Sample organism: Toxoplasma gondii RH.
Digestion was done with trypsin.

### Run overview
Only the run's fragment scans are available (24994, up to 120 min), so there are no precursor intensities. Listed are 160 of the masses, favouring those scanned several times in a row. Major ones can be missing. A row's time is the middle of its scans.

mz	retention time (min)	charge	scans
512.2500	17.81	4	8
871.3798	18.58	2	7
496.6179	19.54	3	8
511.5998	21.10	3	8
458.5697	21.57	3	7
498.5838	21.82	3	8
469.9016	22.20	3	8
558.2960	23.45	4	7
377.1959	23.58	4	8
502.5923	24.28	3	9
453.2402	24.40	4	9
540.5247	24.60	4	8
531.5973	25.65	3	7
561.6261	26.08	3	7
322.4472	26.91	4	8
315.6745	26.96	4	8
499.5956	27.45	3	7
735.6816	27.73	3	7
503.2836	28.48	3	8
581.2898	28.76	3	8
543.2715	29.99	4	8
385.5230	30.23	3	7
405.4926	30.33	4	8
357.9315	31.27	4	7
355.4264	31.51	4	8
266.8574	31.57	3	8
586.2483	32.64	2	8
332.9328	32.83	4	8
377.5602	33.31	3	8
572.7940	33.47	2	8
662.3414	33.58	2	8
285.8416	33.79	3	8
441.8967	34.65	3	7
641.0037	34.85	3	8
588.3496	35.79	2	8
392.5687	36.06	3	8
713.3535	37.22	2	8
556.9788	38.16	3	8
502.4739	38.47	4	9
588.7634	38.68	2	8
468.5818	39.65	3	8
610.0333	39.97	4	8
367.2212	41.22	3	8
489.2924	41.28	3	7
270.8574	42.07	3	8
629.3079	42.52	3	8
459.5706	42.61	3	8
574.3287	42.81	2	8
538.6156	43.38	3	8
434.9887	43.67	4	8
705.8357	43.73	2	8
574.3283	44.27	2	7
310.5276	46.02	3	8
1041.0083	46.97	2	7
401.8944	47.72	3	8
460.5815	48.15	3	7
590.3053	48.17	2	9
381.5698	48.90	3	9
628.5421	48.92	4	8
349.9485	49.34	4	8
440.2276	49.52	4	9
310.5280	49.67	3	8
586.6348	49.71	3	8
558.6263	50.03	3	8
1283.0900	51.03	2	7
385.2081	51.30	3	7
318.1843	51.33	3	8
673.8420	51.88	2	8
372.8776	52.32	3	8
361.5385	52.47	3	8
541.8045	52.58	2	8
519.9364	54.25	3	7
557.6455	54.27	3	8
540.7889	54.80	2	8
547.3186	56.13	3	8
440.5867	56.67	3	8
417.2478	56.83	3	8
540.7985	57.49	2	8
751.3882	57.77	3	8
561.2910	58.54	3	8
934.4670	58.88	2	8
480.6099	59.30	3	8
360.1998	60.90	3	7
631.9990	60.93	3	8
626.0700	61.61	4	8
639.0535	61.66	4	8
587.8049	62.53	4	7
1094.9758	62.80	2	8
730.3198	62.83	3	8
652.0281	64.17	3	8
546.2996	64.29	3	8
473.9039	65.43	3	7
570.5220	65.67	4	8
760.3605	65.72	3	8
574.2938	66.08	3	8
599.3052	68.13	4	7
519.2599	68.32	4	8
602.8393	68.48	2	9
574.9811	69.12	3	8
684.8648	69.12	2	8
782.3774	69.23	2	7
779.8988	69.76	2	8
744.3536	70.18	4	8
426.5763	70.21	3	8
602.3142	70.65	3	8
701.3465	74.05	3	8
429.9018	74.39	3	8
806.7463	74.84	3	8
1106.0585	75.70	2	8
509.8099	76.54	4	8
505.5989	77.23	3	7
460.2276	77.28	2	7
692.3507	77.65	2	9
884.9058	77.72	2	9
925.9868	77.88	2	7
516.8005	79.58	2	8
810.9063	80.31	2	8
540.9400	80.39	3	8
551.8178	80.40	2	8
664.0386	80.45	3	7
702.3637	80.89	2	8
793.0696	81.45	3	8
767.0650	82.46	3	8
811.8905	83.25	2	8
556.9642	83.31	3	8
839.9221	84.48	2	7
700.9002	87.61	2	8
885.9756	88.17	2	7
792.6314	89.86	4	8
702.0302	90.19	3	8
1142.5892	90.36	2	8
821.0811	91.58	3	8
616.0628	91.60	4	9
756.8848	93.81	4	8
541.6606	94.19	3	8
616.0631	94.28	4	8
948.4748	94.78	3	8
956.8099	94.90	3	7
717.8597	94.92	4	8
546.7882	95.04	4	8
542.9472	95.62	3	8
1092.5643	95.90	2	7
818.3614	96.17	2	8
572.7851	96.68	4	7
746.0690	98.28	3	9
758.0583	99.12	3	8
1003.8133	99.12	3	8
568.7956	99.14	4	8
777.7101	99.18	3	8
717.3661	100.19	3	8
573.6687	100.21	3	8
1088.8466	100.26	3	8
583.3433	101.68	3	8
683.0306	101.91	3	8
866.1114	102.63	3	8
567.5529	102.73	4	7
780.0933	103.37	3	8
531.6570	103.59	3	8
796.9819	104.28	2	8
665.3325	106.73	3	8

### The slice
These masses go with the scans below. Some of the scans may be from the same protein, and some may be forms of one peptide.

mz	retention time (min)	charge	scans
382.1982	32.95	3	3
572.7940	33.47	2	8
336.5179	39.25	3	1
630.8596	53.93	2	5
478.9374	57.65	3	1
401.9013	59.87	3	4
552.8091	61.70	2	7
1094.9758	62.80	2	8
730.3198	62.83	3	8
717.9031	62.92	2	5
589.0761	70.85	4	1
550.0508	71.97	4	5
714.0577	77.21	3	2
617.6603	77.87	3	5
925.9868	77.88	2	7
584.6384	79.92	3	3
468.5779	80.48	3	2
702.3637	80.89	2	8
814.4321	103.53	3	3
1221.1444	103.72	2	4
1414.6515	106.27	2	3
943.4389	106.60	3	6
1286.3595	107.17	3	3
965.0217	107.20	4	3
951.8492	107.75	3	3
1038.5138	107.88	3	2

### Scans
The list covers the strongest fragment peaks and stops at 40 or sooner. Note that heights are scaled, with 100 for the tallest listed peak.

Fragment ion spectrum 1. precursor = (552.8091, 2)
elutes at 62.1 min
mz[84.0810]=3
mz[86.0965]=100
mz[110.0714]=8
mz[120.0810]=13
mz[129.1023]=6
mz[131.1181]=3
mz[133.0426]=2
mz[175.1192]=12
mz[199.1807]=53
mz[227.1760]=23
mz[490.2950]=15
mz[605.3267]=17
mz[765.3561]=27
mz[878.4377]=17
Ranked matches: {"LLLC(cam)DTTLR": "confident"}
Peak annotations:
175.1192	y1 +R
490.2950	y4 +TTL
605.3267	y5 +D
765.3561	y6 +C(cam)
878.4377	y7 +L
227.1760	b2 +LL
199.1807	a2
86.0965	imm. L/I
133.0426	imm. C(cam)

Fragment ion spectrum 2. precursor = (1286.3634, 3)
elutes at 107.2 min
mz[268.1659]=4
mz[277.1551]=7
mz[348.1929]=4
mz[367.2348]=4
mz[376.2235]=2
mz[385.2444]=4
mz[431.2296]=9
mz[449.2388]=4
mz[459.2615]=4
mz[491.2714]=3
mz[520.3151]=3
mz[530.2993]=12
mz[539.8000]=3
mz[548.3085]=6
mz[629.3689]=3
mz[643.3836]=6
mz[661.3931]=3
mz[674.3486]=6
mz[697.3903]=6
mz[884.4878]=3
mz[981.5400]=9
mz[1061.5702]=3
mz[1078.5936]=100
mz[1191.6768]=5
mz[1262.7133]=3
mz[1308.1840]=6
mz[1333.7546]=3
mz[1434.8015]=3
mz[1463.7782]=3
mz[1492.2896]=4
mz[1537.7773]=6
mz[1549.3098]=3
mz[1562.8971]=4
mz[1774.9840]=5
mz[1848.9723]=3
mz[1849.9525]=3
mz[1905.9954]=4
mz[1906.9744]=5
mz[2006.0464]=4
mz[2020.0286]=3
Ranked matches: {"YLATVIVNGPLTPLVNADAC(cam)PDKTAAIPPPLPSSVER": "confident"}
Peak annotations:
674.3486	y6
884.4878	y8 +PL
981.5400	y9 +P
491.2714	y9^2
1078.5936	y10 +P
539.8000	y10^2
1191.6768	y11 +I
1262.7133	y12 +A
1333.7546	y13 +A
1434.8015	y14 +T
1562.8971	y15 +K
1774.9840	y17 +PD
2006.0464	y19 +AC(cam)
1308.1840	y25^2
1463.7782	y28^2 +PLT
1492.2896	y29^2 +G
1549.3098	y30^2 +N
277.1551	b2 +YL
348.1929	b3 +A
449.2388	b4 +T
548.3085	b5 +V
661.3931	b6 +I
1061.5702	y10-17
431.2296	b4-18
530.2993	b5-18
643.3836	b6-18
520.3151	a5
268.1659	internal GPL
385.2444	internal LATV

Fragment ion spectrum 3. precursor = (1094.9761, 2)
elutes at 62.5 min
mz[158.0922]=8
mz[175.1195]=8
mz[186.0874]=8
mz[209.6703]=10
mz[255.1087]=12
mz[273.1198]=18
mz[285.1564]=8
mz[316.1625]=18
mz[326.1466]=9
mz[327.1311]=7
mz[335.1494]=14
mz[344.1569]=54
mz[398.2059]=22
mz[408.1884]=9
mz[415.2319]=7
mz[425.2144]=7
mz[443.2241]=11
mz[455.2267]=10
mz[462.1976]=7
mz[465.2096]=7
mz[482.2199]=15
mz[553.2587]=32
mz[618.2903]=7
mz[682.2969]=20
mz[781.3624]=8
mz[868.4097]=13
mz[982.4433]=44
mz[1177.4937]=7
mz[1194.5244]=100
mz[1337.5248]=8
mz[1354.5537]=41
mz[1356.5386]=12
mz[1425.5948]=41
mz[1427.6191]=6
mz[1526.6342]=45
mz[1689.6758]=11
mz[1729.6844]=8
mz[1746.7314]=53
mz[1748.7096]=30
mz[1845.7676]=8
Ranked matches: {"GTNAVGYTAC(cam)PDNSVEAFC(cam)R": "confident"}
Peak annotations:
175.1195	y1 +R
335.1494	y2 +C(cam)
482.2199	y3 +F
553.2587	y4 +A
682.2969	y5 +E
781.3624	y6 +V
868.4097	y7 +S
982.4433	y8 +N
1194.5244	y10 +PD
1354.5537	y11 +C(cam)
1425.5948	y12 +A
1526.6342	y13 +T
1689.6758	y14 +Y
1746.7314	y15 +G
1845.7676	y16 +V
273.1198	b3 +GTN
344.1569	b4 +A
443.2241	b5 +V
158.0922	y1-17
1177.4937	y10-17
1337.5248	y11-17
1729.6844	y15-17
255.1087	b3-18
326.1466	b4-18
327.1311	b4-17
425.2144	b5-18
316.1625	a4
415.2319	a5
186.0874	internal NA
285.1564	internal NAV

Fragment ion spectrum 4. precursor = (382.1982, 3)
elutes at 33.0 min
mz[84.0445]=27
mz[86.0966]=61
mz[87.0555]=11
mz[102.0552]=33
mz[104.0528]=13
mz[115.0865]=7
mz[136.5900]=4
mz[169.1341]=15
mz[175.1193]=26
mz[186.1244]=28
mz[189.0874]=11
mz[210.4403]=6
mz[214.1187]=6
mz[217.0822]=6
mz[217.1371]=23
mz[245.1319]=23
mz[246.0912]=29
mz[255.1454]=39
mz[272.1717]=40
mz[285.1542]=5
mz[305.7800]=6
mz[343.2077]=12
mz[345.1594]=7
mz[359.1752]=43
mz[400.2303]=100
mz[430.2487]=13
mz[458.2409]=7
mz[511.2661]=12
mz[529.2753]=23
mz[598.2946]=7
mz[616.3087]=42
Ranked matches: {"IMNVASEGAPR": "confident"}
Peak annotations:
175.1193	y1 +R
272.1717	y2 +P
136.5900	y2^2
343.2077	y3 +A
400.2303	y4 +G
245.1319	b2 +IM
359.1752	b3 +N
458.2409	b4 +V
529.2753	b5 +A
616.3087	b6 +S
255.1454	y2-17
511.2661	b5-18
598.2946	b6-18
217.1371	a2
430.2487	a4
186.1244	internal NV-28
189.0874	internal SE-28
214.1187	internal NV
217.0822	internal SE
246.0912	internal MN
285.1542	internal NVA
345.1594	internal MNV
84.0445	imm. E-18
86.0966	imm. L/I
87.0555	imm. N
102.0552	imm. E
104.0528	imm. M

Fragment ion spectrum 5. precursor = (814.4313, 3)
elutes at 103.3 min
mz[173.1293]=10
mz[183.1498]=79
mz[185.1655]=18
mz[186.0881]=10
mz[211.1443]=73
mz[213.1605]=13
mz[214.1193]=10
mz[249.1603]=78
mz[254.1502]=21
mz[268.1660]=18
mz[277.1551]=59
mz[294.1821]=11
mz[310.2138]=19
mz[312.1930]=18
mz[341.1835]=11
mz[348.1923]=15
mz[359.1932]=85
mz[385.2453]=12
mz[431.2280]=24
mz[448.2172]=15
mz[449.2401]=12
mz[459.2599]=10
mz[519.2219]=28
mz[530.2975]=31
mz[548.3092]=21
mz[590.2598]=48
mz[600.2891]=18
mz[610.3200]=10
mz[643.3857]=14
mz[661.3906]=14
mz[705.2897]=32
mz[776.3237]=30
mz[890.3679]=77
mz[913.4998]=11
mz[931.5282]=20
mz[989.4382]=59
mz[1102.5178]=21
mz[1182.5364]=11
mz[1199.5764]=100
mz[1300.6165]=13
Against scan 2, this peptide measures about 1415.80 Da lighter. The peaks in common include scan 2's b2, b3, b4, b5 and b6. Shifted by that mass, divided by the ion's charge: that scan's y17 to 359.1932 (y3 here), y19 to 590.2598 (y5 here), y25^2 to 600.2891 (y11^2 here).
Ranked matches: {"YLATVIVNGPLTPLVNADAC(cam)PDK": "confident"}
Peak annotations:
359.1932	y3 +PDK
519.2219	y4 +C(cam)
590.2598	y5 +A
705.2897	y6 +D
776.3237	y7 +A
890.3679	y8 +N
989.4382	y9 +V
1102.5178	y10 +L
1199.5764	y11 +P
600.2891	y11^2
1300.6165	y12 +T
277.1551	b2 +YL
348.1923	b3 +A
449.2401	b4 +T
548.3092	b5 +V
661.3906	b6 +I
931.5282	b9 +VNG
341.1835	y3-18
1182.5364	y11-17
431.2280	b4-18
530.2975	b5-18
643.3857	b6-18
249.1603	a2
183.1498	internal PL-28
185.1655	internal VI-28
186.0881	internal NA
211.1443	internal PL
213.1605	internal VI
214.1193	internal VN
268.1660	internal GPL
294.1821	internal PLT-18
310.2138	internal PLV
312.1930	internal PLT
385.2453	internal LATV
610.3200	internal PLVNAD

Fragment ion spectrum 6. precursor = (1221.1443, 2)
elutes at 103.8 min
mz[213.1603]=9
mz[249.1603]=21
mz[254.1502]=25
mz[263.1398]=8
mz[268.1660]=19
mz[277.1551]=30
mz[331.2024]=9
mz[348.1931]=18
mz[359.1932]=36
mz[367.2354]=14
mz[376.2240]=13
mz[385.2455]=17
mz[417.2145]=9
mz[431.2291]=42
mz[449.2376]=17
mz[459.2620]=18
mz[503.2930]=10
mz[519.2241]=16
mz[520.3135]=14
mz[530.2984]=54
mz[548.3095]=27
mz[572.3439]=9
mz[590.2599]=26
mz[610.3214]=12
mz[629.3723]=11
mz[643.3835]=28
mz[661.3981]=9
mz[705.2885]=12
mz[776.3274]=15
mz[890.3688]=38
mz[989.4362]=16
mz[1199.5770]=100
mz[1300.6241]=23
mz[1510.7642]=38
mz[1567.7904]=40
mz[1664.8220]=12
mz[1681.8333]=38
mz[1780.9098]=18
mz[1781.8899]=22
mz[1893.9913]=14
The same neutral mass as scan 5, at another charge and at about the same time. The peaks in common include that scan's y4, y5, y6, y7, y8, y9, y11 and y12.
Ranked matches: {"YLATVIVNGPLTPLVNADAC(cam)PDK": "confident"}
Peak annotations:
359.1932	y3 +PDK
519.2241	y4 +C(cam)
590.2599	y5 +A
705.2885	y6 +D
776.3274	y7 +A
890.3688	y8 +N
989.4362	y9 +V
1199.5770	y11 +PL
1300.6241	y12 +T
1510.7642	y14 +PL
1567.7904	y15 +G
1681.8333	y16 +N
1780.9098	y17 +V
1893.9913	y18 +I
277.1551	b2 +YL
348.1931	b3 +A
449.2376	b4 +T
548.3095	b5 +V
661.3981	b6 +I
431.2291	b4-18
530.2984	b5-18
643.3835	b6-18
249.1603	a2
520.3135	a5
213.1603	internal VI
268.1660	internal GPL
385.2455	internal LATV
610.3214	internal PLVNAD

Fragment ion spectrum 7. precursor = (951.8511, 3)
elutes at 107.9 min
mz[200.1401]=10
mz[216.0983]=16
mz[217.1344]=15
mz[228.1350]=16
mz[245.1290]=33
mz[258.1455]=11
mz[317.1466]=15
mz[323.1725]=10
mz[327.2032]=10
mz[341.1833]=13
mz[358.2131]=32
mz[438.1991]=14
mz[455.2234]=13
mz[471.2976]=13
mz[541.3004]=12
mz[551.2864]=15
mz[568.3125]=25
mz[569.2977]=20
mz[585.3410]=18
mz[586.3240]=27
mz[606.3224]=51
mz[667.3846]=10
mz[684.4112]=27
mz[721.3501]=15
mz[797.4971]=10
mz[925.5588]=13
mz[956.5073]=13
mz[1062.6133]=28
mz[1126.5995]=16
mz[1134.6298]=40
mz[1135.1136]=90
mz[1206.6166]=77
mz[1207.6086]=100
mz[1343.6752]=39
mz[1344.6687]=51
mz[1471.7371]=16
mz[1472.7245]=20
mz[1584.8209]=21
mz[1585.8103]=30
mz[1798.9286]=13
Ranked matches: {"GVTTNIPFILNVLQHPEFLNGTATTR": "probable"}
Peak annotations:
606.3224	y6
1206.6166	y11
1343.6752	y12 +H
1471.7371	y13 +Q
1584.8209	y14 +L
258.1455	b3 +GVT
586.3240	b6 +TNI
341.1833	b4-18
455.2234	b5-18
568.3125	b6-18
569.2977	b6-17
317.1466	internal TTN
327.2032	internal LNV
358.2131	internal IPF
471.2976	internal IPFI
585.3410	internal PFILN
684.4112	internal PFILNV
1344.6687	y12 isotope

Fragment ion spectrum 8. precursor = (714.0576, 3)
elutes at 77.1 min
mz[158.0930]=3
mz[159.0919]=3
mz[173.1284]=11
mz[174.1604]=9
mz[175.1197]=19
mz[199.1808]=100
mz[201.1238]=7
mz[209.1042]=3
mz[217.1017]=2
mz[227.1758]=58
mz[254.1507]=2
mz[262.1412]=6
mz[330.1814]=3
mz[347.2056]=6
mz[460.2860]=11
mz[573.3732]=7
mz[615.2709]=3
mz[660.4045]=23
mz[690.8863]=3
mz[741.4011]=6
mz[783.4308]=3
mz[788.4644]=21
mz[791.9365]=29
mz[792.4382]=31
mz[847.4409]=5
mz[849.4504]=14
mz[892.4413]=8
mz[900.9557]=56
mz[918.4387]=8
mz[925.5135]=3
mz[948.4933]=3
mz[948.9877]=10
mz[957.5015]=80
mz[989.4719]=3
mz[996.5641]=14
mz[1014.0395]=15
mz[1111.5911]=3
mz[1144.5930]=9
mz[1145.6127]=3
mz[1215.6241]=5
Ranked matches: {"LLLCDTTLRDAHQSLLATR": "confident"}
Peak annotations:
175.1197	y1 +R
347.2056	y3 +AT
460.2860	y4 +L
573.3732	y5 +L
660.4045	y6 +S
788.4644	y7 +Q
925.5135	y8 +H
996.5641	y9 +A
1111.5911	y10 +D
690.8863	y12^2 +LR
741.4011	y13^2 +T
791.9365	y14^2 +T
849.4504	y15^2 +D
900.9557	y16^2 +C
957.5015	y17^2 +L
1014.0395	y18^2 +L
227.1758	b2 +LL
1144.5930	b10
1215.6241	b11 +A
158.0930	y1-17
330.1814	y3-17
783.4308	y14-17^2
892.4413	y16-17^2
948.4933	y17-18^2
948.9877	y17-17^2
199.1808	a2
173.1284	internal SL-28
201.1238	internal SL
209.1042	internal AH
217.1017	internal LC
792.4382	y14^2 isotope

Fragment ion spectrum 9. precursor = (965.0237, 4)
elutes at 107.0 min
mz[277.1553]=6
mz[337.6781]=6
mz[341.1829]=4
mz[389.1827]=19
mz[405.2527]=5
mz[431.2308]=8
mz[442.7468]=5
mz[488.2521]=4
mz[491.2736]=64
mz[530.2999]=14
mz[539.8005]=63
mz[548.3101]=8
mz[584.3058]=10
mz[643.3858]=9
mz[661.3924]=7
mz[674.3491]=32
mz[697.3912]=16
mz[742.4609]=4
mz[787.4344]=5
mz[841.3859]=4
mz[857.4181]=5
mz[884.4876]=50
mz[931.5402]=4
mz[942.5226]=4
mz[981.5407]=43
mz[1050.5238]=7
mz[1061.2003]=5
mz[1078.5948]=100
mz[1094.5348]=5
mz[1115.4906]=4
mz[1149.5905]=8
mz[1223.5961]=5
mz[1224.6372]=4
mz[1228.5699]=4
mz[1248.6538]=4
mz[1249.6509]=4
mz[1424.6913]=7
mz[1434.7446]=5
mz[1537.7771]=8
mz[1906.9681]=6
Same neutral mass as scan 2, at another charge and at about the same time. Recurring here: scan 2's b5, b6, y6, y8, y9, y9^2, y10 and y10^2.
Ranked matches: {"YLATVIVNGPLTPLVNADAC(cam)PDKTAAIPPPLPSSVER": "probable"}
Peak annotations:
674.3491	y6
337.6781	y6^2
787.4344	y7 +L
884.4876	y8 +P
442.7468	y8^2
981.5407	y9 +P
491.2736	y9^2
1078.5948	y10 +P
539.8005	y10^2
277.1553	b2 +YL
548.3101	b5 +ATV
661.3924	b6 +I
431.2308	b4-18
530.2999	b5-18
643.3858	b6-18
341.1829	internal PDK
405.2527	internal IPPP
584.3058	internal PDKTAA

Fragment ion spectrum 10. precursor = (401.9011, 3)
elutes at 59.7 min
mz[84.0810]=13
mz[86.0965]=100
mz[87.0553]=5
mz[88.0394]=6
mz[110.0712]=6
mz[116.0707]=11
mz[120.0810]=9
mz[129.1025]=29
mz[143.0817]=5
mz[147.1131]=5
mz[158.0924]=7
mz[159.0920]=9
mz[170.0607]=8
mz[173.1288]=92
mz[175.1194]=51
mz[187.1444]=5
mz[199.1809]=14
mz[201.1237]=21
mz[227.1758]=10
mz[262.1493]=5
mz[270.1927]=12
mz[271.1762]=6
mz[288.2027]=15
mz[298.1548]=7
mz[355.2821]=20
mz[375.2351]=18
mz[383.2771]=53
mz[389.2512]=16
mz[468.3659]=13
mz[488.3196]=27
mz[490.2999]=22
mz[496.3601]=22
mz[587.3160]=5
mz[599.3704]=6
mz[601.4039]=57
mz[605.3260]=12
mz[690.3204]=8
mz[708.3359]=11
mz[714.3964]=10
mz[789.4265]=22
Relative to scan 1, this peptide measures about 99.08 Da heavier. Recurring here: scan 1's y1, y4 and y5.
Ranked matches: {"RLLLCDTTLR": "confident"}
Peak annotations:
175.1194	y1 +R
288.2027	y2 +L
389.2512	y3 +T
490.2999	y4 +T
605.3260	y5 +D
708.3359	y6 +C
270.1927	b2 +RL
383.2771	b3 +L
496.3601	b4 +L
599.3704	b5 +C
714.3964	b6 +D
158.0924	y1-17
271.1762	y2-17
587.3160	y5-18
690.3204	y6-18
355.2821	a3
468.3659	a4
199.1809	internal LL-28
227.1758	internal LL
86.0965	imm. L/I
88.0394	imm. D

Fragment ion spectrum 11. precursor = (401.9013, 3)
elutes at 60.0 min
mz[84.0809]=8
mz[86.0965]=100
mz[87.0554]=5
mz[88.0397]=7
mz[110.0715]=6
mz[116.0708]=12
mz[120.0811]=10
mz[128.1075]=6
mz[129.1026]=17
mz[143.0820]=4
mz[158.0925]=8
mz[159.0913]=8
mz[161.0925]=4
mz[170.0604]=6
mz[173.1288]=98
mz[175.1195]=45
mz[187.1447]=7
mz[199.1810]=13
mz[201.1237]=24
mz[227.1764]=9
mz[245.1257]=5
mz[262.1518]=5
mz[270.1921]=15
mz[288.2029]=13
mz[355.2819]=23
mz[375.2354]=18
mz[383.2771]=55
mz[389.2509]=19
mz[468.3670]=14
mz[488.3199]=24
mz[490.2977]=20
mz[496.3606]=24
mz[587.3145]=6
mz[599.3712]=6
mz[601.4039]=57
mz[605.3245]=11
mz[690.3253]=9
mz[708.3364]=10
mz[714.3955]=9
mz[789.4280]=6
Same precursor as scan 10 and at about the same time. The peaks in common include that scan's b5, b6, y1, y2, y3, y4, y5 and y6.
Ranked matches: {"RLLLCDTTLR": "confident"}
Peak annotations:
175.1195	y1 +R
288.2029	y2 +L
389.2509	y3 +T
490.2977	y4 +T
605.3245	y5 +D
708.3364	y6 +C
270.1921	b2 +RL
383.2771	b3 +L
496.3606	b4 +L
599.3712	b5 +C
714.3955	b6 +D
158.0925	y1-17
587.3145	y5-18
690.3253	y6-18
355.2819	a3
468.3670	a4
199.1810	internal LL-28
227.1764	internal LL
86.0965	imm. L/I
88.0397	imm. D

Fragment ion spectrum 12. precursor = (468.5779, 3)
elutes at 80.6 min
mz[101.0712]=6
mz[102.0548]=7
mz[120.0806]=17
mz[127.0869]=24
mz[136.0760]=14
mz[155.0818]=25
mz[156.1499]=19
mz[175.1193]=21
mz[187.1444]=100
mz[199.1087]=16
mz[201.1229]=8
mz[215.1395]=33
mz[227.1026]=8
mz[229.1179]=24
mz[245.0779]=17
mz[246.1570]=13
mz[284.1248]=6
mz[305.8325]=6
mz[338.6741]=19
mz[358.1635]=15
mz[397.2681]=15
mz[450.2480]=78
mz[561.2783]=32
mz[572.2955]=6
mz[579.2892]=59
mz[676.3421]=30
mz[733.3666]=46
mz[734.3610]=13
Ranked matches: {"TLLDEVGPEGFAR": "confident"}
Peak annotations:
175.1193	y1 +R
246.1570	y2 +A
450.2480	y4 +GF
579.2892	y5 +E
676.3421	y6 +P
338.6741	y6^2
733.3666	y7 +G
215.1395	b2 +TL
572.2955	b5 +LDE
561.2783	y5-18
187.1444	a2
127.0869	internal GP-28
155.0818	internal GP
199.1087	internal PE-28
201.1229	internal LD-28
227.1026	internal PE
229.1179	internal LD
245.0779	internal DE
284.1248	internal GPE
358.1635	internal LDE
102.0548	imm. E
120.0806	imm. F

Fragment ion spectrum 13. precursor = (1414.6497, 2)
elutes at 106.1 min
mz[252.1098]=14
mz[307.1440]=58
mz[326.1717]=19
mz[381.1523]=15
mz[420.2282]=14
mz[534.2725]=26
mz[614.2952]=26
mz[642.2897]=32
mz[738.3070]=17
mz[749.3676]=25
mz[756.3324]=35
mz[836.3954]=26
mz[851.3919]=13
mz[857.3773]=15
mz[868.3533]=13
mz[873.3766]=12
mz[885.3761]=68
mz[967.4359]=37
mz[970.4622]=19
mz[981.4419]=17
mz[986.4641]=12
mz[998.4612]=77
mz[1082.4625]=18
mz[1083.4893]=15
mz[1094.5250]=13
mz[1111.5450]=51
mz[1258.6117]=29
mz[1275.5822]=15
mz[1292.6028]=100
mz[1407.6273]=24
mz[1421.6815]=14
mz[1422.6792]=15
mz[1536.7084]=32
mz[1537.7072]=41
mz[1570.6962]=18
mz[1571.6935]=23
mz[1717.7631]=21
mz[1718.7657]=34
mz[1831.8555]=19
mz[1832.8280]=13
Ranked matches: {"FIDEHNELLFYDPLDMSSQNIC(cam)K": "confident"}
Peak annotations:
307.1440	y2 +C(cam)K
420.2282	y3 +I
534.2725	y4 +N
749.3676	y6 +SQ
836.3954	y7 +S
967.4359	y8 +M
1082.4625	y9 +D
1292.6028	y11 +PL
1407.6273	y12 +D
1570.6962	y13 +Y
1717.7631	y14 +F
642.2897	b5
756.3324	b6 +N
885.3761	b7 +E
998.4612	b8 +L
1111.5450	b9 +L
1258.6117	b10 +F
1421.6815	b11 +Y
1536.7084	b12 +D
1275.5822	y11-17
868.3533	b7-17
981.4419	b8-17
1094.5250	b9-17
614.2952	a5
857.3773	a7
970.4622	a8
252.1098	internal HN
326.1717	internal DPL
381.1523	internal EHN
1422.6792	b11 isotope
1537.7072	b12 isotope
1571.6935	y13 isotope
1718.7657	y14 isotope

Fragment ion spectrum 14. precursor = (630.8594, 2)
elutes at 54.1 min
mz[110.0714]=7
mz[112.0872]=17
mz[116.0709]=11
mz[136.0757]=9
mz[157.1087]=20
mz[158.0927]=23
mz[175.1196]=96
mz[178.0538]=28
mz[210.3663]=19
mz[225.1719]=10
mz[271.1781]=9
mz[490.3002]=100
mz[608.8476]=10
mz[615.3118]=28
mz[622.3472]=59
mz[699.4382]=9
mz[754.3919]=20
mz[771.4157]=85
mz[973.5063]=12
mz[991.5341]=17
Against scan 11, this peptide measures about 57.02 Da heavier. Recurring here: scan 11's y1 and y4. Shifted by that mass: scan 11's b6 to 771.4157.
Ranked matches: {"RLLLC(cam)DTTLR": "probable"}
Peak annotations:
175.1196	y1 +R
490.3002	y4 +TTL
991.5341	y8
771.4157	b6
973.5063	b8 +TT
157.1087	y1-18
158.0927	y1-17
271.1781	y2-17
754.3919	b6-17
622.3472	prec-17^2
112.0872	imm. R-17

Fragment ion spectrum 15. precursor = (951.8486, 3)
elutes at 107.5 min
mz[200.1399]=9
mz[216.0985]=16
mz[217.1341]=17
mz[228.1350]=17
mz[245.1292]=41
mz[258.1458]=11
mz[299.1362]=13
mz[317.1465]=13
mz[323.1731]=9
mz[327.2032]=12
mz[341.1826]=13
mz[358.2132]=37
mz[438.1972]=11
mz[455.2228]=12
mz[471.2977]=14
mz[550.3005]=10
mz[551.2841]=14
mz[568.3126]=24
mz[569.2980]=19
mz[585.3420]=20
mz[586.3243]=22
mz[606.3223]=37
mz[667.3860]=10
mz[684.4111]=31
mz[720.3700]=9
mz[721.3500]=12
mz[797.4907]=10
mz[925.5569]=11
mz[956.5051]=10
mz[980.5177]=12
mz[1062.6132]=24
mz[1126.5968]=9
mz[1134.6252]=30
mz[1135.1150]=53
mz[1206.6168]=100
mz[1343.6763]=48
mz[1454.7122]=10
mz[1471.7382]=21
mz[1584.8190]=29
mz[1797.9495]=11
The same precursor as scan 7 and at about the same time. Recurring here: scan 7's b3, b6, y6, y11, y12, y13 and y14.
Ranked matches: {"GVTTNIPFILNVLQHPEFLNGTATTR": "probable"}
Peak annotations:
606.3223	y6
720.3700	y7 +N
980.5177	y9 +FL
1206.6168	y11 +PE
1343.6763	y12 +H
1471.7382	y13 +Q
1584.8190	y14 +L
1797.9495	y16 +NV
1134.6252	y20^2
258.1458	b3 +GVT
586.3243	b6 +TNI
1454.7122	y13-17
341.1826	b4-18
455.2228	b5-18
568.3126	b6-18
569.2980	b6-17
200.1399	internal NI-28
216.0985	internal TN
217.1341	internal PF-28
228.1350	internal NI
245.1292	internal PF
299.1362	internal TTN-18
317.1465	internal TTN
327.2032	internal LNV
358.2132	internal IPF
471.2977	internal IPFI
585.3420	internal PFILN
684.4111	internal PFILNV

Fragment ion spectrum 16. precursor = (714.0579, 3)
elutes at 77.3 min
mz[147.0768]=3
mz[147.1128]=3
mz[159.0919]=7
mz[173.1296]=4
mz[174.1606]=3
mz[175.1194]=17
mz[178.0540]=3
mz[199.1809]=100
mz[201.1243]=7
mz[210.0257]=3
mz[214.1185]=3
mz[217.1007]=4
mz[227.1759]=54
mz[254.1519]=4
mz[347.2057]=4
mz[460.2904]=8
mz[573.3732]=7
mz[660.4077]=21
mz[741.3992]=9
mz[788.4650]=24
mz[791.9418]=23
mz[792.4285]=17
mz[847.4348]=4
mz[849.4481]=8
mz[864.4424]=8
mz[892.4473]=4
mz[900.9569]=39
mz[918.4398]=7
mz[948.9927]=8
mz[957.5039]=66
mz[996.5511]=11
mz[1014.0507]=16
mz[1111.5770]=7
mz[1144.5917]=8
Same precursor as scan 8 and at about the same time. Shared peaks include that scan's y9, y10, y13^2, y14^2, y15^2, y16^2, y17^2 and y18^2.
Ranked matches: {"LLLCDTTLRDAHQSLLATR": "confident"}
Peak annotations:
175.1194	y1 +R
347.2057	y3 +AT
460.2904	y4 +L
573.3732	y5 +L
660.4077	y6 +S
788.4650	y7 +Q
996.5511	y9 +AH
1111.5770	y10 +D
741.3992	y13^2 +TLR
791.9418	y14^2 +T
849.4481	y15^2 +D
900.9569	y16^2 +C
957.5039	y17^2 +L
1014.0507	y18^2 +L
227.1759	b2 +LL
1144.5917	b10
892.4473	y16-17^2
948.9927	y17-17^2
199.1809	a2
173.1296	internal SL-28
201.1243	internal SL
217.1007	internal LC

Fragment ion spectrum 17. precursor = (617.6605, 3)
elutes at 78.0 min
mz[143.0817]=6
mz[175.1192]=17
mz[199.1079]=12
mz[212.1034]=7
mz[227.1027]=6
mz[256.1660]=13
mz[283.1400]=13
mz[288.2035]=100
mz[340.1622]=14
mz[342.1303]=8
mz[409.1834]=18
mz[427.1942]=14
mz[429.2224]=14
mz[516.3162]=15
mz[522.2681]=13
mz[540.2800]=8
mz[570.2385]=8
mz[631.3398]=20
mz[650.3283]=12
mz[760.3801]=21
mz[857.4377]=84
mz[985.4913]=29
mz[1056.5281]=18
Ranked matches: {"AAIPGGAGSIAGAPEDLDLR": "confident"}
Peak annotations:
175.1192	y1 +R
288.2035	y2 +L
516.3162	y4 +LD
631.3398	y5 +D
760.3801	y6 +E
857.4377	y7 +P
429.2224	y7^2
985.4913	y9 +GA
1056.5281	y10 +A
143.0817	b2 +AA
256.1660	b3 +I
199.1079	internal PE-28
212.1034	internal PGG
227.1027	internal PE
283.1400	internal PGGA
340.1622	internal PGGAG
342.1303	internal PED
427.1942	internal PGGAGS
570.2385	internal PEDLD

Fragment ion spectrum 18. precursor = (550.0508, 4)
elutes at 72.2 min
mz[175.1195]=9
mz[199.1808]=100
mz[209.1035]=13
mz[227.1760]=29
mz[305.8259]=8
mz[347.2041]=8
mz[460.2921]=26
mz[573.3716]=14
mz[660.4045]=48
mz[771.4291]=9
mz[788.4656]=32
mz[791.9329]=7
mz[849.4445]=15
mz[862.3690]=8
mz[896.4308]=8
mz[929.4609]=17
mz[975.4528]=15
Against scan 16, the neutral mass is about 57.02 Da heavier. Recurring here: scan 16's y1, y3, y4, y5, y6, y7, y14^2 and y15^2. Moved by the same mass, divided by the ion's charge: scan 16's y16^2 to 929.4609.
Ranked matches: {"LLLC(cam)DTTLRDAHQSLLATR": "confident"}
Peak annotations:
175.1195	y1 +R
347.2041	y3 +AT
460.2921	y4 +L
573.3716	y5 +L
660.4045	y6 +S
788.4656	y7 +Q
791.9329	y14^2
849.4445	y15^2 +D
929.4609	y16^2 +C(cam)
227.1760	b2 +LL
771.4291	y7-17
199.1808	a2
209.1035	internal AH

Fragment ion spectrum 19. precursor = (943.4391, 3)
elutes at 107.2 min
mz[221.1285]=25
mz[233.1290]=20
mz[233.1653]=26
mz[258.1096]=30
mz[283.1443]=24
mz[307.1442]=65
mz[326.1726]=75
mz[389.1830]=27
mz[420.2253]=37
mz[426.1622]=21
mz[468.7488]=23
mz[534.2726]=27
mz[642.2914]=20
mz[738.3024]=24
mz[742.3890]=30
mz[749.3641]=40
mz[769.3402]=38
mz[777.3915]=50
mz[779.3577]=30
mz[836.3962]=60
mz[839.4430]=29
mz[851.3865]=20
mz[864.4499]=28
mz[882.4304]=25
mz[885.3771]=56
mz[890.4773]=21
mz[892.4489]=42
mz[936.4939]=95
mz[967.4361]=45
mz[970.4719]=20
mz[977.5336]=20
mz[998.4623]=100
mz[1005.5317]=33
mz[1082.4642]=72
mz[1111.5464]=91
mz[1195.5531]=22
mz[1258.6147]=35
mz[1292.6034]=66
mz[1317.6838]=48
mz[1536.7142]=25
Same neutral mass as scan 13, at another charge. The peaks in common include scan 13's y2, y3, y4, y6, y7, y8, y9 and y11.
Ranked matches: {"FIDEHNELLFYDPLDMSSQNIC(cam)K": "confident"}
Peak annotations:
307.1442	y2 +C(cam)K
420.2253	y3 +I
534.2726	y4 +N
749.3641	y6 +SQ
836.3962	y7 +S
967.4361	y8 +M
1082.4642	y9 +D
1195.5531	y10 +L
1292.6034	y11 +P
642.2914	b5
885.3771	b7 +NE
998.4623	b8 +L
1111.5464	b9 +L
1258.6147	b10 +F
1536.7142	b12 +YD
233.1653	a2
970.4719	a8
326.1726	internal DPL

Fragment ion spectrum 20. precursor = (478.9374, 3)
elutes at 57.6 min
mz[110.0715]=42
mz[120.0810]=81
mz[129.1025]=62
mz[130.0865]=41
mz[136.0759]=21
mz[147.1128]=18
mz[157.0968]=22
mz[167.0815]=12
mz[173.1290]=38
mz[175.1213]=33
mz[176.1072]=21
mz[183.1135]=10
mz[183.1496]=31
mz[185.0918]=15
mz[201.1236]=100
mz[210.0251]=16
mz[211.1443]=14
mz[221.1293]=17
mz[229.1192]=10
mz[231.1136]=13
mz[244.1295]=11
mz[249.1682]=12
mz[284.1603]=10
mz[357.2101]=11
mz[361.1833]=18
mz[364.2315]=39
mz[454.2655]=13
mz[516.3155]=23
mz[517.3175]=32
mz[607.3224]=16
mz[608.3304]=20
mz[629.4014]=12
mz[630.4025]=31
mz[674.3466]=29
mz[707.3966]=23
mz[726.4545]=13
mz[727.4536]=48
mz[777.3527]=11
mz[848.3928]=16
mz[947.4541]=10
Ranked matches: {"TAAIPPPLPSSVER": "probable"}
Peak annotations:
175.1213	y1 +R
674.3466	y6
244.1295	b3 +TAA
357.2101	b4 +I
454.2655	b5 +P

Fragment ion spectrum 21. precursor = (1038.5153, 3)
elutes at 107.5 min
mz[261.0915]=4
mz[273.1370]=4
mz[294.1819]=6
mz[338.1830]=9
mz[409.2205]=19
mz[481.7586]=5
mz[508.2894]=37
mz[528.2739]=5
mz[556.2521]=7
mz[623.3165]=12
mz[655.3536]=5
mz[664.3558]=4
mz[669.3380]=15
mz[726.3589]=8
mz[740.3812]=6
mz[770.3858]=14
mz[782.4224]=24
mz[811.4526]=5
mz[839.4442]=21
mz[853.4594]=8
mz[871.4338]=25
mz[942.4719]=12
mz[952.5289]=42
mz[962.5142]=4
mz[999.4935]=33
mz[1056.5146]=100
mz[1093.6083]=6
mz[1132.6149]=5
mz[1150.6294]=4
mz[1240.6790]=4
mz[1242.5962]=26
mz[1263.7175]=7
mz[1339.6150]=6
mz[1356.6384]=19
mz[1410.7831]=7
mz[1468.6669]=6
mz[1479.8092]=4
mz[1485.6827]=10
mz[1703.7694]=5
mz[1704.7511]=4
Ranked matches: {"VAPSYAHLLPTLFSMENWGGATFDVAYR": "confident"}
Peak annotations:
338.1830	y2 +YR
409.2205	y3 +A
508.2894	y4 +V
623.3165	y5 +D
770.3858	y6 +F
871.4338	y7 +T
942.4719	y8 +A
999.4935	y9 +G
1056.5146	y10 +G
1242.5962	y11 +W
1356.6384	y12 +N
1485.6827	y13 +E
1703.7694	y15 +SM
726.3589	b7
839.4442	b8 +L
952.5289	b9 +L
1150.6294	b11 +PT
1263.7175	b12 +L
1410.7831	b13 +F
1339.6150	y12-17
1468.6669	y13-17
1132.6149	b11-18
1479.8092	b14-18
811.4526	a8
261.0915	internal ME
556.2521	internal PSYAH
669.3380	internal PSYAHL

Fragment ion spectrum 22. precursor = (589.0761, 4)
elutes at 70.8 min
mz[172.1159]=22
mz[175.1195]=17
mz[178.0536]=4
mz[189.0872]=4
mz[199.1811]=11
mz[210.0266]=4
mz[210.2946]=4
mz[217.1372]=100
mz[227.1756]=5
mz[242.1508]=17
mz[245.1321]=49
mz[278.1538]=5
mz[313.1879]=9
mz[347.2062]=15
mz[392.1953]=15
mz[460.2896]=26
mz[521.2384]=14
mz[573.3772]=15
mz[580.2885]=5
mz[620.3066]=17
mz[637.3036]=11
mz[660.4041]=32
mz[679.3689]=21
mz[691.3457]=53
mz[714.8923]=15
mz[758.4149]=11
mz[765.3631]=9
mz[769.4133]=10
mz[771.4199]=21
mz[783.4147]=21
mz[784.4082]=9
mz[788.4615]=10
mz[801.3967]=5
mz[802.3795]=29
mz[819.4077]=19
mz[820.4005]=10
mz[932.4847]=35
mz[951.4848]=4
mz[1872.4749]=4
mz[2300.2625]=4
Relative to scan 18, this peptide measures about 156.10 Da heavier. The peaks in common include scan 18's y1, y3, y4, y5, y6 and y7.
Ranked matches: {"RLLLC(cam)DTTLRDAHQSLLATR": "probable"}
Peak annotations:
175.1195	y1 +R
347.2062	y3 +AT
460.2896	y4 +L
573.3772	y5 +L
660.4041	y6 +S
788.4615	y7 +Q
771.4199	b6
679.3689	b11^2
714.8923	b12^2 +A
783.4147	b13^2 +H

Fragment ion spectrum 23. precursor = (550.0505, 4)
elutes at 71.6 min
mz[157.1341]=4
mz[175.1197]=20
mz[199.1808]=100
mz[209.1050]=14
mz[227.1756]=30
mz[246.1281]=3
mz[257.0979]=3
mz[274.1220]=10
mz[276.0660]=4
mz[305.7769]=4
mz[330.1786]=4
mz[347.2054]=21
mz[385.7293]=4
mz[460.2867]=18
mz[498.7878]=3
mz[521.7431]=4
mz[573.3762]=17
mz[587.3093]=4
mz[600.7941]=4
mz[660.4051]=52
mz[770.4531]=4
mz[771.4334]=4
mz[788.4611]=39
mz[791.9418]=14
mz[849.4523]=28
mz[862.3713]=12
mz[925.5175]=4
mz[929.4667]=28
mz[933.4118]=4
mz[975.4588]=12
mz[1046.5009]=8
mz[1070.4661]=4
The same precursor as scan 18. Shared peaks include that scan's y3, y4, y5, y6, y7, y14^2, y15^2 and y16^2.
Ranked matches: {"LLLC(cam)DTTLRDAHQSLLATR": "confident"}
Peak annotations:
175.1197	y1 +R
347.2054	y3 +AT
460.2867	y4 +L
573.3762	y5 +L
660.4051	y6 +S
788.4611	y7 +Q
925.5175	y8 +H
498.7878	y9^2 +A
791.9418	y14^2
849.4523	y15^2 +D
929.4667	y16^2 +C(cam)
227.1756	b2 +LL
330.1786	y3-17
770.4531	y7-18
771.4334	y7-17
385.7293	y7-18^2
199.1808	a2
209.1050	internal AH
246.1281	internal LC(cam)-28
274.1220	internal LC(cam)
276.0660	internal C(cam)D

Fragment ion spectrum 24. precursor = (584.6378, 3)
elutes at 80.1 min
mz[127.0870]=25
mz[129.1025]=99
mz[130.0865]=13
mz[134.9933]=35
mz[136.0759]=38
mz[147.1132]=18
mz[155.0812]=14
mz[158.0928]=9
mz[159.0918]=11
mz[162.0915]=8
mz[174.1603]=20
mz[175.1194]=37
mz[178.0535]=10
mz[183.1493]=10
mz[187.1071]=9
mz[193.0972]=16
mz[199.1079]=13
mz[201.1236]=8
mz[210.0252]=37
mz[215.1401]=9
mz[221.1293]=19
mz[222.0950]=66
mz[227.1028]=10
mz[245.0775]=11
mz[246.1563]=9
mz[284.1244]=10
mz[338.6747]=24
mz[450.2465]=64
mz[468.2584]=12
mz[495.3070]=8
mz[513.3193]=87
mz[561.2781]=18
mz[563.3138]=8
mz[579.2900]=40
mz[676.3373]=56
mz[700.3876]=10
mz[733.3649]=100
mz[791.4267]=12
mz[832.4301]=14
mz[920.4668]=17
Against scan 12, this peptide measures about 348.18 Da heavier. The peaks in common include scan 12's y1, y2, y4, y5, y6, y6^2 and y7. Shifted by that mass: scan 12's b2 to 563.3138 (b5 here), b5 to 920.4668 (b8 here).
Ranked matches: {"GYKTLLDEVGPEGFAR": "confident"}
Peak annotations:
175.1194	y1 +R
246.1563	y2 +A
450.2465	y4 +GF
579.2900	y5 +E
676.3373	y6 +P
338.6747	y6^2
733.3649	y7 +G
832.4301	y8 +V
563.3138	b5
791.4267	b7 +LD
920.4668	b8 +E
158.0928	y1-17
561.2781	y5-18
193.0972	a2
127.0870	internal GP-28
155.0812	internal GP
199.1079	internal PE-28
215.1401	internal TL
227.1028	internal PE
245.0775	internal DE
284.1244	internal GPE
136.0759	imm. Y

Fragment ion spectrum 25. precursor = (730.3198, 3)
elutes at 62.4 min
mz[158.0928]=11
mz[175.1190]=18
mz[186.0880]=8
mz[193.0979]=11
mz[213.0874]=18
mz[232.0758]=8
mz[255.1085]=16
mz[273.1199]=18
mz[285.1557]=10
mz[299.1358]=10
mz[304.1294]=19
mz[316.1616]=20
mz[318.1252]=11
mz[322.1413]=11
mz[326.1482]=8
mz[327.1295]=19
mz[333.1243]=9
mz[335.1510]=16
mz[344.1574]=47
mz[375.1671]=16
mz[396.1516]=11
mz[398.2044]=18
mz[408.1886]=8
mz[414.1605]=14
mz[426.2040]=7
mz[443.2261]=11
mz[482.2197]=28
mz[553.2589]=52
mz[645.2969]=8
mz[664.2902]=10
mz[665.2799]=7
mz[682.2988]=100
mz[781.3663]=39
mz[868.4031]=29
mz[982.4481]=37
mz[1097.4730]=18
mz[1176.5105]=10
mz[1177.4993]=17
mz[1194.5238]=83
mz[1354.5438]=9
Same neutral mass as scan 3, in a different charge state and at about the same time. Shared peaks include scan 3's y3, y4, y5, y6, y7, y8, y10 and y11.
Ranked matches: {"GTNAVGYTAC(cam)PDNSVEAFC(cam)R": "confident"}
Peak annotations:
175.1190	y1 +R
335.1510	y2 +C(cam)
482.2197	y3 +F
553.2589	y4 +A
682.2988	y5 +E
781.3663	y6 +V
868.4031	y7 +S
982.4481	y8 +N
1097.4730	y9 +D
1194.5238	y10 +P
1354.5438	y11 +C(cam)
273.1199	b3 +GTN
344.1574	b4 +A
443.2261	b5 +V
158.0928	y1-17
318.1252	y2-17
664.2902	y5-18
665.2799	y5-17
1176.5105	y10-18
1177.4993	y10-17
255.1085	b3-18
326.1482	b4-18
327.1295	b4-17
426.2040	b5-17
645.2969	b7-18
316.1616	a4
186.0880	internal NA
213.0874	internal PD
232.0758	internal AC(cam)
285.1557	internal NAV
304.1294	internal GYT-18
322.1413	internal GYT
333.1243	internal TAC(cam)
414.1605	internal PDNS

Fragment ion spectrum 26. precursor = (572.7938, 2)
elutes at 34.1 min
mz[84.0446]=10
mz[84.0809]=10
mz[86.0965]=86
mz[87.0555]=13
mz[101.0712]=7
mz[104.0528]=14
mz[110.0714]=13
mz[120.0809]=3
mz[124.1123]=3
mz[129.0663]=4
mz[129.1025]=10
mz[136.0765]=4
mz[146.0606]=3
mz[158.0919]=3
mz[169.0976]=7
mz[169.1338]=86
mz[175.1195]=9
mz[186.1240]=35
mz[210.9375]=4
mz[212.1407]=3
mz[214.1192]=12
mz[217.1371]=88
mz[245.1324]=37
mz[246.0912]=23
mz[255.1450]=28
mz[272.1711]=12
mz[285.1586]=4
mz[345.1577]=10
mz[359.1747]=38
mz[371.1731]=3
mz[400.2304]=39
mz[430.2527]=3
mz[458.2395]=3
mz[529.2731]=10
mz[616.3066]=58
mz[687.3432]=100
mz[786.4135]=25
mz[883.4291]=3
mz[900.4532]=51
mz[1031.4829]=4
The same neutral mass as scan 4, at another charge. The peaks in common include that scan's b2, b3, b4, b5, b6, y1, y2 and y4.
Ranked matches: {"IMNVASEGAPR": "confident"}
Peak annotations:
175.1195	y1 +R
272.1711	y2 +P
400.2304	y4 +GA
687.3432	y7 +ASE
786.4135	y8 +V
900.4532	y9 +N
1031.4829	y10 +M
245.1324	b2 +IM
359.1747	b3 +N
458.2395	b4 +V
529.2731	b5 +A
616.3066	b6 +S
158.0919	y1-17
255.1450	y2-17
883.4291	y9-17
217.1371	a2
101.0712	internal GA-28
129.0663	internal GA
169.0976	internal AP
186.1240	internal NV-28
214.1192	internal NV
246.0912	internal MN
345.1577	internal MNV
84.0446	imm. E-18
86.0965	imm. L/I
87.0555	imm. N
104.0528	imm. M

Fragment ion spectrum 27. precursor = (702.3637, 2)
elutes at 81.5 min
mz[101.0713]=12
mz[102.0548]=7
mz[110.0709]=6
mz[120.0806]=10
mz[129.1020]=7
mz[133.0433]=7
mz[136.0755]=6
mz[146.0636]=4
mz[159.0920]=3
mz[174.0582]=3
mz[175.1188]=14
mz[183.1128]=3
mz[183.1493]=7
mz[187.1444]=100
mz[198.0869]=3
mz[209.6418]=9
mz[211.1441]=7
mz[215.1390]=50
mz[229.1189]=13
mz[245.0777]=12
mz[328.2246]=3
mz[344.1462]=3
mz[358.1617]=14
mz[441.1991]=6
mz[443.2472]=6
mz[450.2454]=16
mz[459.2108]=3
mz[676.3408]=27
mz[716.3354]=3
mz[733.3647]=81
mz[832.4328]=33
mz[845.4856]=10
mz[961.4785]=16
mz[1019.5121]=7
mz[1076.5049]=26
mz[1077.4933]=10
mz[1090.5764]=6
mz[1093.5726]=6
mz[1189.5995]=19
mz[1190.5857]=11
Same neutral mass as scan 12, in a different charge state. Shared peaks include that scan's b2, y1, y4, y6 and y7.
Ranked matches: {"TLLDEVGPEGFAR": "confident"}
Peak annotations:
175.1188	y1 +R
450.2454	y4 +GFA
676.3408	y6 +PE
733.3647	y7 +G
832.4328	y8 +V
961.4785	y9 +E
1076.5049	y10 +D
1189.5995	y11 +L
215.1390	b2 +TL
328.2246	b3 +L
443.2472	b4 +D
716.3354	y7-17
187.1444	a2
229.1189	internal LD
245.0777	internal DE
344.1462	internal DEV
358.1617	internal LDE
102.0548	imm. E
120.0806	imm. F

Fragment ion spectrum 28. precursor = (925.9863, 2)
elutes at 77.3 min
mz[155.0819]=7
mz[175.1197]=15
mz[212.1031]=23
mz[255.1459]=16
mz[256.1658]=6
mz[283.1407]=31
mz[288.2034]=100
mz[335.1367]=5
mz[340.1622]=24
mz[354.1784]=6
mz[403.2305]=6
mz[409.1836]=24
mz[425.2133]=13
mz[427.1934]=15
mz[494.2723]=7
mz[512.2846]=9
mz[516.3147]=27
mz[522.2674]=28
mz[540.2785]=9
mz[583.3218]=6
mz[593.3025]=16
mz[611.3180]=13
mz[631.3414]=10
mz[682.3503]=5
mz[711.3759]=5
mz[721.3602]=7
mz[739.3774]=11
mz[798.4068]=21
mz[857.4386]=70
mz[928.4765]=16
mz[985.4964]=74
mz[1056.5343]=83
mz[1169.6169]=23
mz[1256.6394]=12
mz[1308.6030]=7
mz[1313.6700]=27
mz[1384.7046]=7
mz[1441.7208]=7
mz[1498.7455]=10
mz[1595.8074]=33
The same neutral mass as scan 17, in a different charge state. Recurring here: scan 17's b3, y1, y2, y4, y5, y7, y9 and y10.
Ranked matches: {"AAIPGGAGSIAGAPEDLDLR": "confident"}
Peak annotations:
175.1197	y1 +R
288.2034	y2 +L
403.2305	y3 +D
516.3147	y4 +L
631.3414	y5 +D
857.4386	y7 +PE
928.4765	y8 +A
985.4964	y9 +G
1056.5343	y10 +A
1169.6169	y11 +I
1256.6394	y12 +S
1313.6700	y13 +G
1384.7046	y14 +A
1441.7208	y15 +G
1498.7455	y16 +G
1595.8074	y17 +P
798.4068	y17^2
256.1658	b3 +AAI
682.3503	b9
155.0819	internal PG
212.1031	internal PGG
283.1407	internal PGGA
340.1622	internal PGGAG
427.1934	internal PGGAGS

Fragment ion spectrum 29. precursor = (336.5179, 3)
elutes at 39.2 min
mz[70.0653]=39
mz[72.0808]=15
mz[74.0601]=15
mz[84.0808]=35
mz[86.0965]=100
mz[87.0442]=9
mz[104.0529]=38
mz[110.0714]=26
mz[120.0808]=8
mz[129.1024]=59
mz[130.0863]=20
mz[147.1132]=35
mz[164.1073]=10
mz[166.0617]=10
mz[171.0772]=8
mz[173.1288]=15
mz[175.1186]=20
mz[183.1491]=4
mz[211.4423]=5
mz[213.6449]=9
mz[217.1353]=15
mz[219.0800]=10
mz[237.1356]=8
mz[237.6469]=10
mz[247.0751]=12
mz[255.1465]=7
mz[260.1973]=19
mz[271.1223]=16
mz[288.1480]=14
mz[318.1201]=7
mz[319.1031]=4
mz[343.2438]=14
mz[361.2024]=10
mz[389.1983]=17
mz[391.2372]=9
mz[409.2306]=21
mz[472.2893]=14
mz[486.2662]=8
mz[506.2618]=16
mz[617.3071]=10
Ranked matches: {"MRTIDMLK": "confident"}
Peak annotations:
147.1132	y1 +K
74.0601	y1^2
260.1973	y2 +L
391.2372	y3 +M
506.2618	y4 +D
288.1480	b2 +MR
389.1983	b3 +T
617.3071	b5 +ID
129.1024	y1-18
130.0863	y1-17
271.1223	b2-17
361.2024	a3
219.0800	internal DM-28
247.0751	internal DM
486.2662	internal RTID
84.0808	imm. K-17
86.0965	imm. L/I
104.0529	imm. M

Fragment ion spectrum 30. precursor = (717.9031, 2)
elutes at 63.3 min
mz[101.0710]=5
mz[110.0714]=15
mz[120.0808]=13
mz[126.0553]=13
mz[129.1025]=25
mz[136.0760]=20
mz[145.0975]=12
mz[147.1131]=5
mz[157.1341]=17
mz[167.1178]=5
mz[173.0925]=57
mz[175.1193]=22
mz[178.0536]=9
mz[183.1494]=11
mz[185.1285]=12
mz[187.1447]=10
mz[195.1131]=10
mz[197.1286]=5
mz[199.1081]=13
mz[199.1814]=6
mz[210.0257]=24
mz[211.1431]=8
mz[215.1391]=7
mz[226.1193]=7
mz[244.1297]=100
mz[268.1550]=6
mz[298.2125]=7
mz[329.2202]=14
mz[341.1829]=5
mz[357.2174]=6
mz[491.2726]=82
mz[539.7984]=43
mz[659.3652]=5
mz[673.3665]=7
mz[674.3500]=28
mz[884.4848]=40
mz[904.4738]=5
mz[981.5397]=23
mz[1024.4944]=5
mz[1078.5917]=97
Same neutral mass as scan 20, at another charge, but 6 min later. The peaks in common include scan 20's b3, b4, y1 and y6.
Ranked matches: {"TAAIPPPLPSSVER": "confident"}
Peak annotations:
175.1193	y1 +R
674.3500	y6
884.4848	y8 +PL
981.5397	y9 +P
491.2726	y9^2
1078.5917	y10 +P
539.7984	y10^2
173.0925	b2 +TA
244.1297	b3 +A
357.2174	b4 +I
226.1193	b3-18
145.0975	a2
329.2202	a4
157.1341	internal AI-28
167.1178	internal PP-28
183.1494	internal IP-28
185.1285	internal AI
195.1131	internal PP
211.1431	internal IP

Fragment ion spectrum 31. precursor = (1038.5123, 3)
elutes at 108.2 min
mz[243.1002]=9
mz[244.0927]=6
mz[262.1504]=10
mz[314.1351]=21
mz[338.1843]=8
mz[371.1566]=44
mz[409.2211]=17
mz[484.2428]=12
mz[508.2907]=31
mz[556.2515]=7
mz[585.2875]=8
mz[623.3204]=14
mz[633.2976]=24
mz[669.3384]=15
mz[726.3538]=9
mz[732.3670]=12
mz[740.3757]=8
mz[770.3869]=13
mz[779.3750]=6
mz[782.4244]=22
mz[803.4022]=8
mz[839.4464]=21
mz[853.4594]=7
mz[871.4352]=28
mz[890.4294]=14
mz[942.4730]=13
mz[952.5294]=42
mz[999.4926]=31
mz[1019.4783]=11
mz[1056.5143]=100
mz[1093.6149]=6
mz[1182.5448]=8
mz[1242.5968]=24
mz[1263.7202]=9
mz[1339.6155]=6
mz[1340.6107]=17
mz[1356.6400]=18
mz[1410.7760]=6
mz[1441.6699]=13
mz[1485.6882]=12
Same precursor as scan 21. Recurring here: scan 21's y6, y7, y8, y9, y10, y11, y12 and y13.
Ranked matches: {"VAPSYAHLLPTLFSMENWGGATFDVAYR": "confident"}
Peak annotations:
338.1843	y2 +YR
409.2211	y3 +A
508.2907	y4 +V
623.3204	y5 +D
770.3869	y6 +F
871.4352	y7 +T
942.4730	y8 +A
999.4926	y9 +G
1056.5143	y10 +G
1242.5968	y11 +W
1356.6400	y12 +N
1485.6882	y13 +E
726.3538	b7
839.4464	b8 +L
952.5294	b9 +L
1263.7202	b12 +PTL
1410.7760	b13 +F
1339.6155	y12-17
244.0927	internal EN
556.2515	internal PSYAH
669.3384	internal PSYAHL

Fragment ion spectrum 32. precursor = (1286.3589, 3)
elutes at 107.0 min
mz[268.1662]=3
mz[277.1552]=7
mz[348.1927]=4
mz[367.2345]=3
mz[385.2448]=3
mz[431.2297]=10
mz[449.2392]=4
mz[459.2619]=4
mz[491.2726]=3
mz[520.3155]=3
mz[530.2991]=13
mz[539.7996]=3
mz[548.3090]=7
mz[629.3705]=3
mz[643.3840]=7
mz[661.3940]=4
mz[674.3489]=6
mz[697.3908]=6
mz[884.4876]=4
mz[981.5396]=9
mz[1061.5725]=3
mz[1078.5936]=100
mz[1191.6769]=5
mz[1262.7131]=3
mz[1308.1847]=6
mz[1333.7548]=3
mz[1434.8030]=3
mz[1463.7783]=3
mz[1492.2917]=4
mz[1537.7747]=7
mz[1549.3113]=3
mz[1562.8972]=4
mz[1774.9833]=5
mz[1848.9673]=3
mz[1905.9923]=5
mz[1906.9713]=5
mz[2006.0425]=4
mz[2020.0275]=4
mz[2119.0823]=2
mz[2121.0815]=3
The same neutral mass as scan 9, in a different charge state and at about the same time. The peaks in common include scan 9's b5, b6, y6, y8, y9, y9^2, y10 and y10^2.
Ranked matches: {"YLATVIVNGPLTPLVNADAC(cam)PDKTAAIPPPLPSSVER": "confident"}
Peak annotations:
674.3489	y6
884.4876	y8 +PL
981.5396	y9 +P
491.2726	y9^2
1078.5936	y10 +P
539.7996	y10^2
1191.6769	y11 +I
1262.7131	y12 +A
1333.7548	y13 +A
1434.8030	y14 +T
1562.8972	y15 +K
1774.9833	y17 +PD
2006.0425	y19 +AC(cam)
2121.0815	y20 +D
1308.1847	y25^2
1463.7783	y28^2 +PLT
1492.2917	y29^2 +G
1549.3113	y30^2 +N
277.1552	b2 +YL
348.1927	b3 +A
449.2392	b4 +T
548.3090	b5 +V
661.3940	b6 +I
1061.5725	y10-17
431.2297	b4-18
530.2991	b5-18
643.3840	b6-18
520.3155	a5
268.1662	internal GPL
385.2448	internal LATV

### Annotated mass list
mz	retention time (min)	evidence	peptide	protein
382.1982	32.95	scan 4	IMNVASEGAPR	pyruvate carboxylase (A0A7J6K8Z0)
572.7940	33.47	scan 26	IMNVASEGAPR	pyruvate carboxylase (A0A7J6K8Z0)
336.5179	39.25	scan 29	MRTIDMLK	pyruvate carboxylase (A0A7J6K8Z0)
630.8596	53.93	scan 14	RLLLC(cam)DTTLR	pyruvate carboxylase (A0A7J6K8Z0)
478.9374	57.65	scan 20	TAAIPPPLPSSVER	pyruvate carboxylase (A0A7J6K8Z0)
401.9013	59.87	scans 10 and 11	RLLLCDTTLR	pyruvate carboxylase (A0A7J6K8Z0)
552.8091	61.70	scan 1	LLLC(cam)DTTLR	pyruvate carboxylase (A0A7J6K8Z0)
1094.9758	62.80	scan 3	GTNAVGYTAC(cam)PDNSVEAFC(cam)R	pyruvate carboxylase (A0A7J6K8Z0)
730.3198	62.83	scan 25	GTNAVGYTAC(cam)PDNSVEAFC(cam)R	pyruvate carboxylase (A0A7J6K8Z0)
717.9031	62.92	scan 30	TAAIPPPLPSSVER	pyruvate carboxylase (A0A7J6K8Z0)
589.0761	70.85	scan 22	RLLLC(cam)DTTLRDAHQSLLATR	pyruvate carboxylase (A0A7J6K8Z0)
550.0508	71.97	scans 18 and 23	LLLC(cam)DTTLRDAHQSLLATR	pyruvate carboxylase (A0A7J6K8Z0)
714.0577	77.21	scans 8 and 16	LLLCDTTLRDAHQSLLATR	pyruvate carboxylase (A0A7J6K8Z0)
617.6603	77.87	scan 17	AAIPGGAGSIAGAPEDLDLR	pyruvate carboxylase (A0A7J6K8Z0)
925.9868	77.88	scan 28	AAIPGGAGSIAGAPEDLDLR	pyruvate carboxylase (A0A7J6K8Z0)
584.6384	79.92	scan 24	GYKTLLDEVGPEGFAR	pyruvate carboxylase (A0A7J6K8Z0)
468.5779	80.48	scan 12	TLLDEVGPEGFAR	pyruvate carboxylase (A0A7J6K8Z0)
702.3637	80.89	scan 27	TLLDEVGPEGFAR	pyruvate carboxylase (A0A7J6K8Z0)
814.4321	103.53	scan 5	YLATVIVNGPLTPLVNADAC(cam)PDK	pyruvate carboxylase (A0A7J6K8Z0)
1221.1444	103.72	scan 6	YLATVIVNGPLTPLVNADAC(cam)PDK	pyruvate carboxylase (A0A7J6K8Z0)
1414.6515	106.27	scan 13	FIDEHNELLFYDPLDMSSQNIC(cam)K	pyruvate carboxylase (A0A7J6K8Z0)
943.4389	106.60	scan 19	FIDEHNELLFYDPLDMSSQNIC(cam)K	pyruvate carboxylase (A0A7J6K8Z0)
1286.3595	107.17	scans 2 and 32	YLATVIVNGPLTPLVNADAC(cam)PDKTAAIPPPLPSSVER	pyruvate carboxylase (A0A7J6K8Z0)
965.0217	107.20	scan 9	YLATVIVNGPLTPLVNADAC(cam)PDKTAAIPPPLPSSVER	pyruvate carboxylase (A0A7J6K8Z0)
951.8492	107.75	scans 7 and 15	GVTTNIPFILNVLQHPEFLNGTATTR	pyruvate carboxylase (A0A7J6K8Z0)
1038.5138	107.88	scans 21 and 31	VAPSYAHLLPTLFSMENWGGATFDVAYR	pyruvate carboxylase (A0A7J6K8Z0)

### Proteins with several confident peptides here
- Scans 1, 2, 3, 4, 5, 6, 7, 8, 9, 10, 11, 12, 13, 14, 15, 16, 17, 18, 19, 20, 21, 22, 23, 24, 25, 26, 27, 28, 29, 30, 31 and 32: 16 peptides of pyruvate carboxylase (TGRH88_026910, A0A7J6K8Z0). These scans cover residues 637-769, 776-831 and 859-878 of its 1391 residues.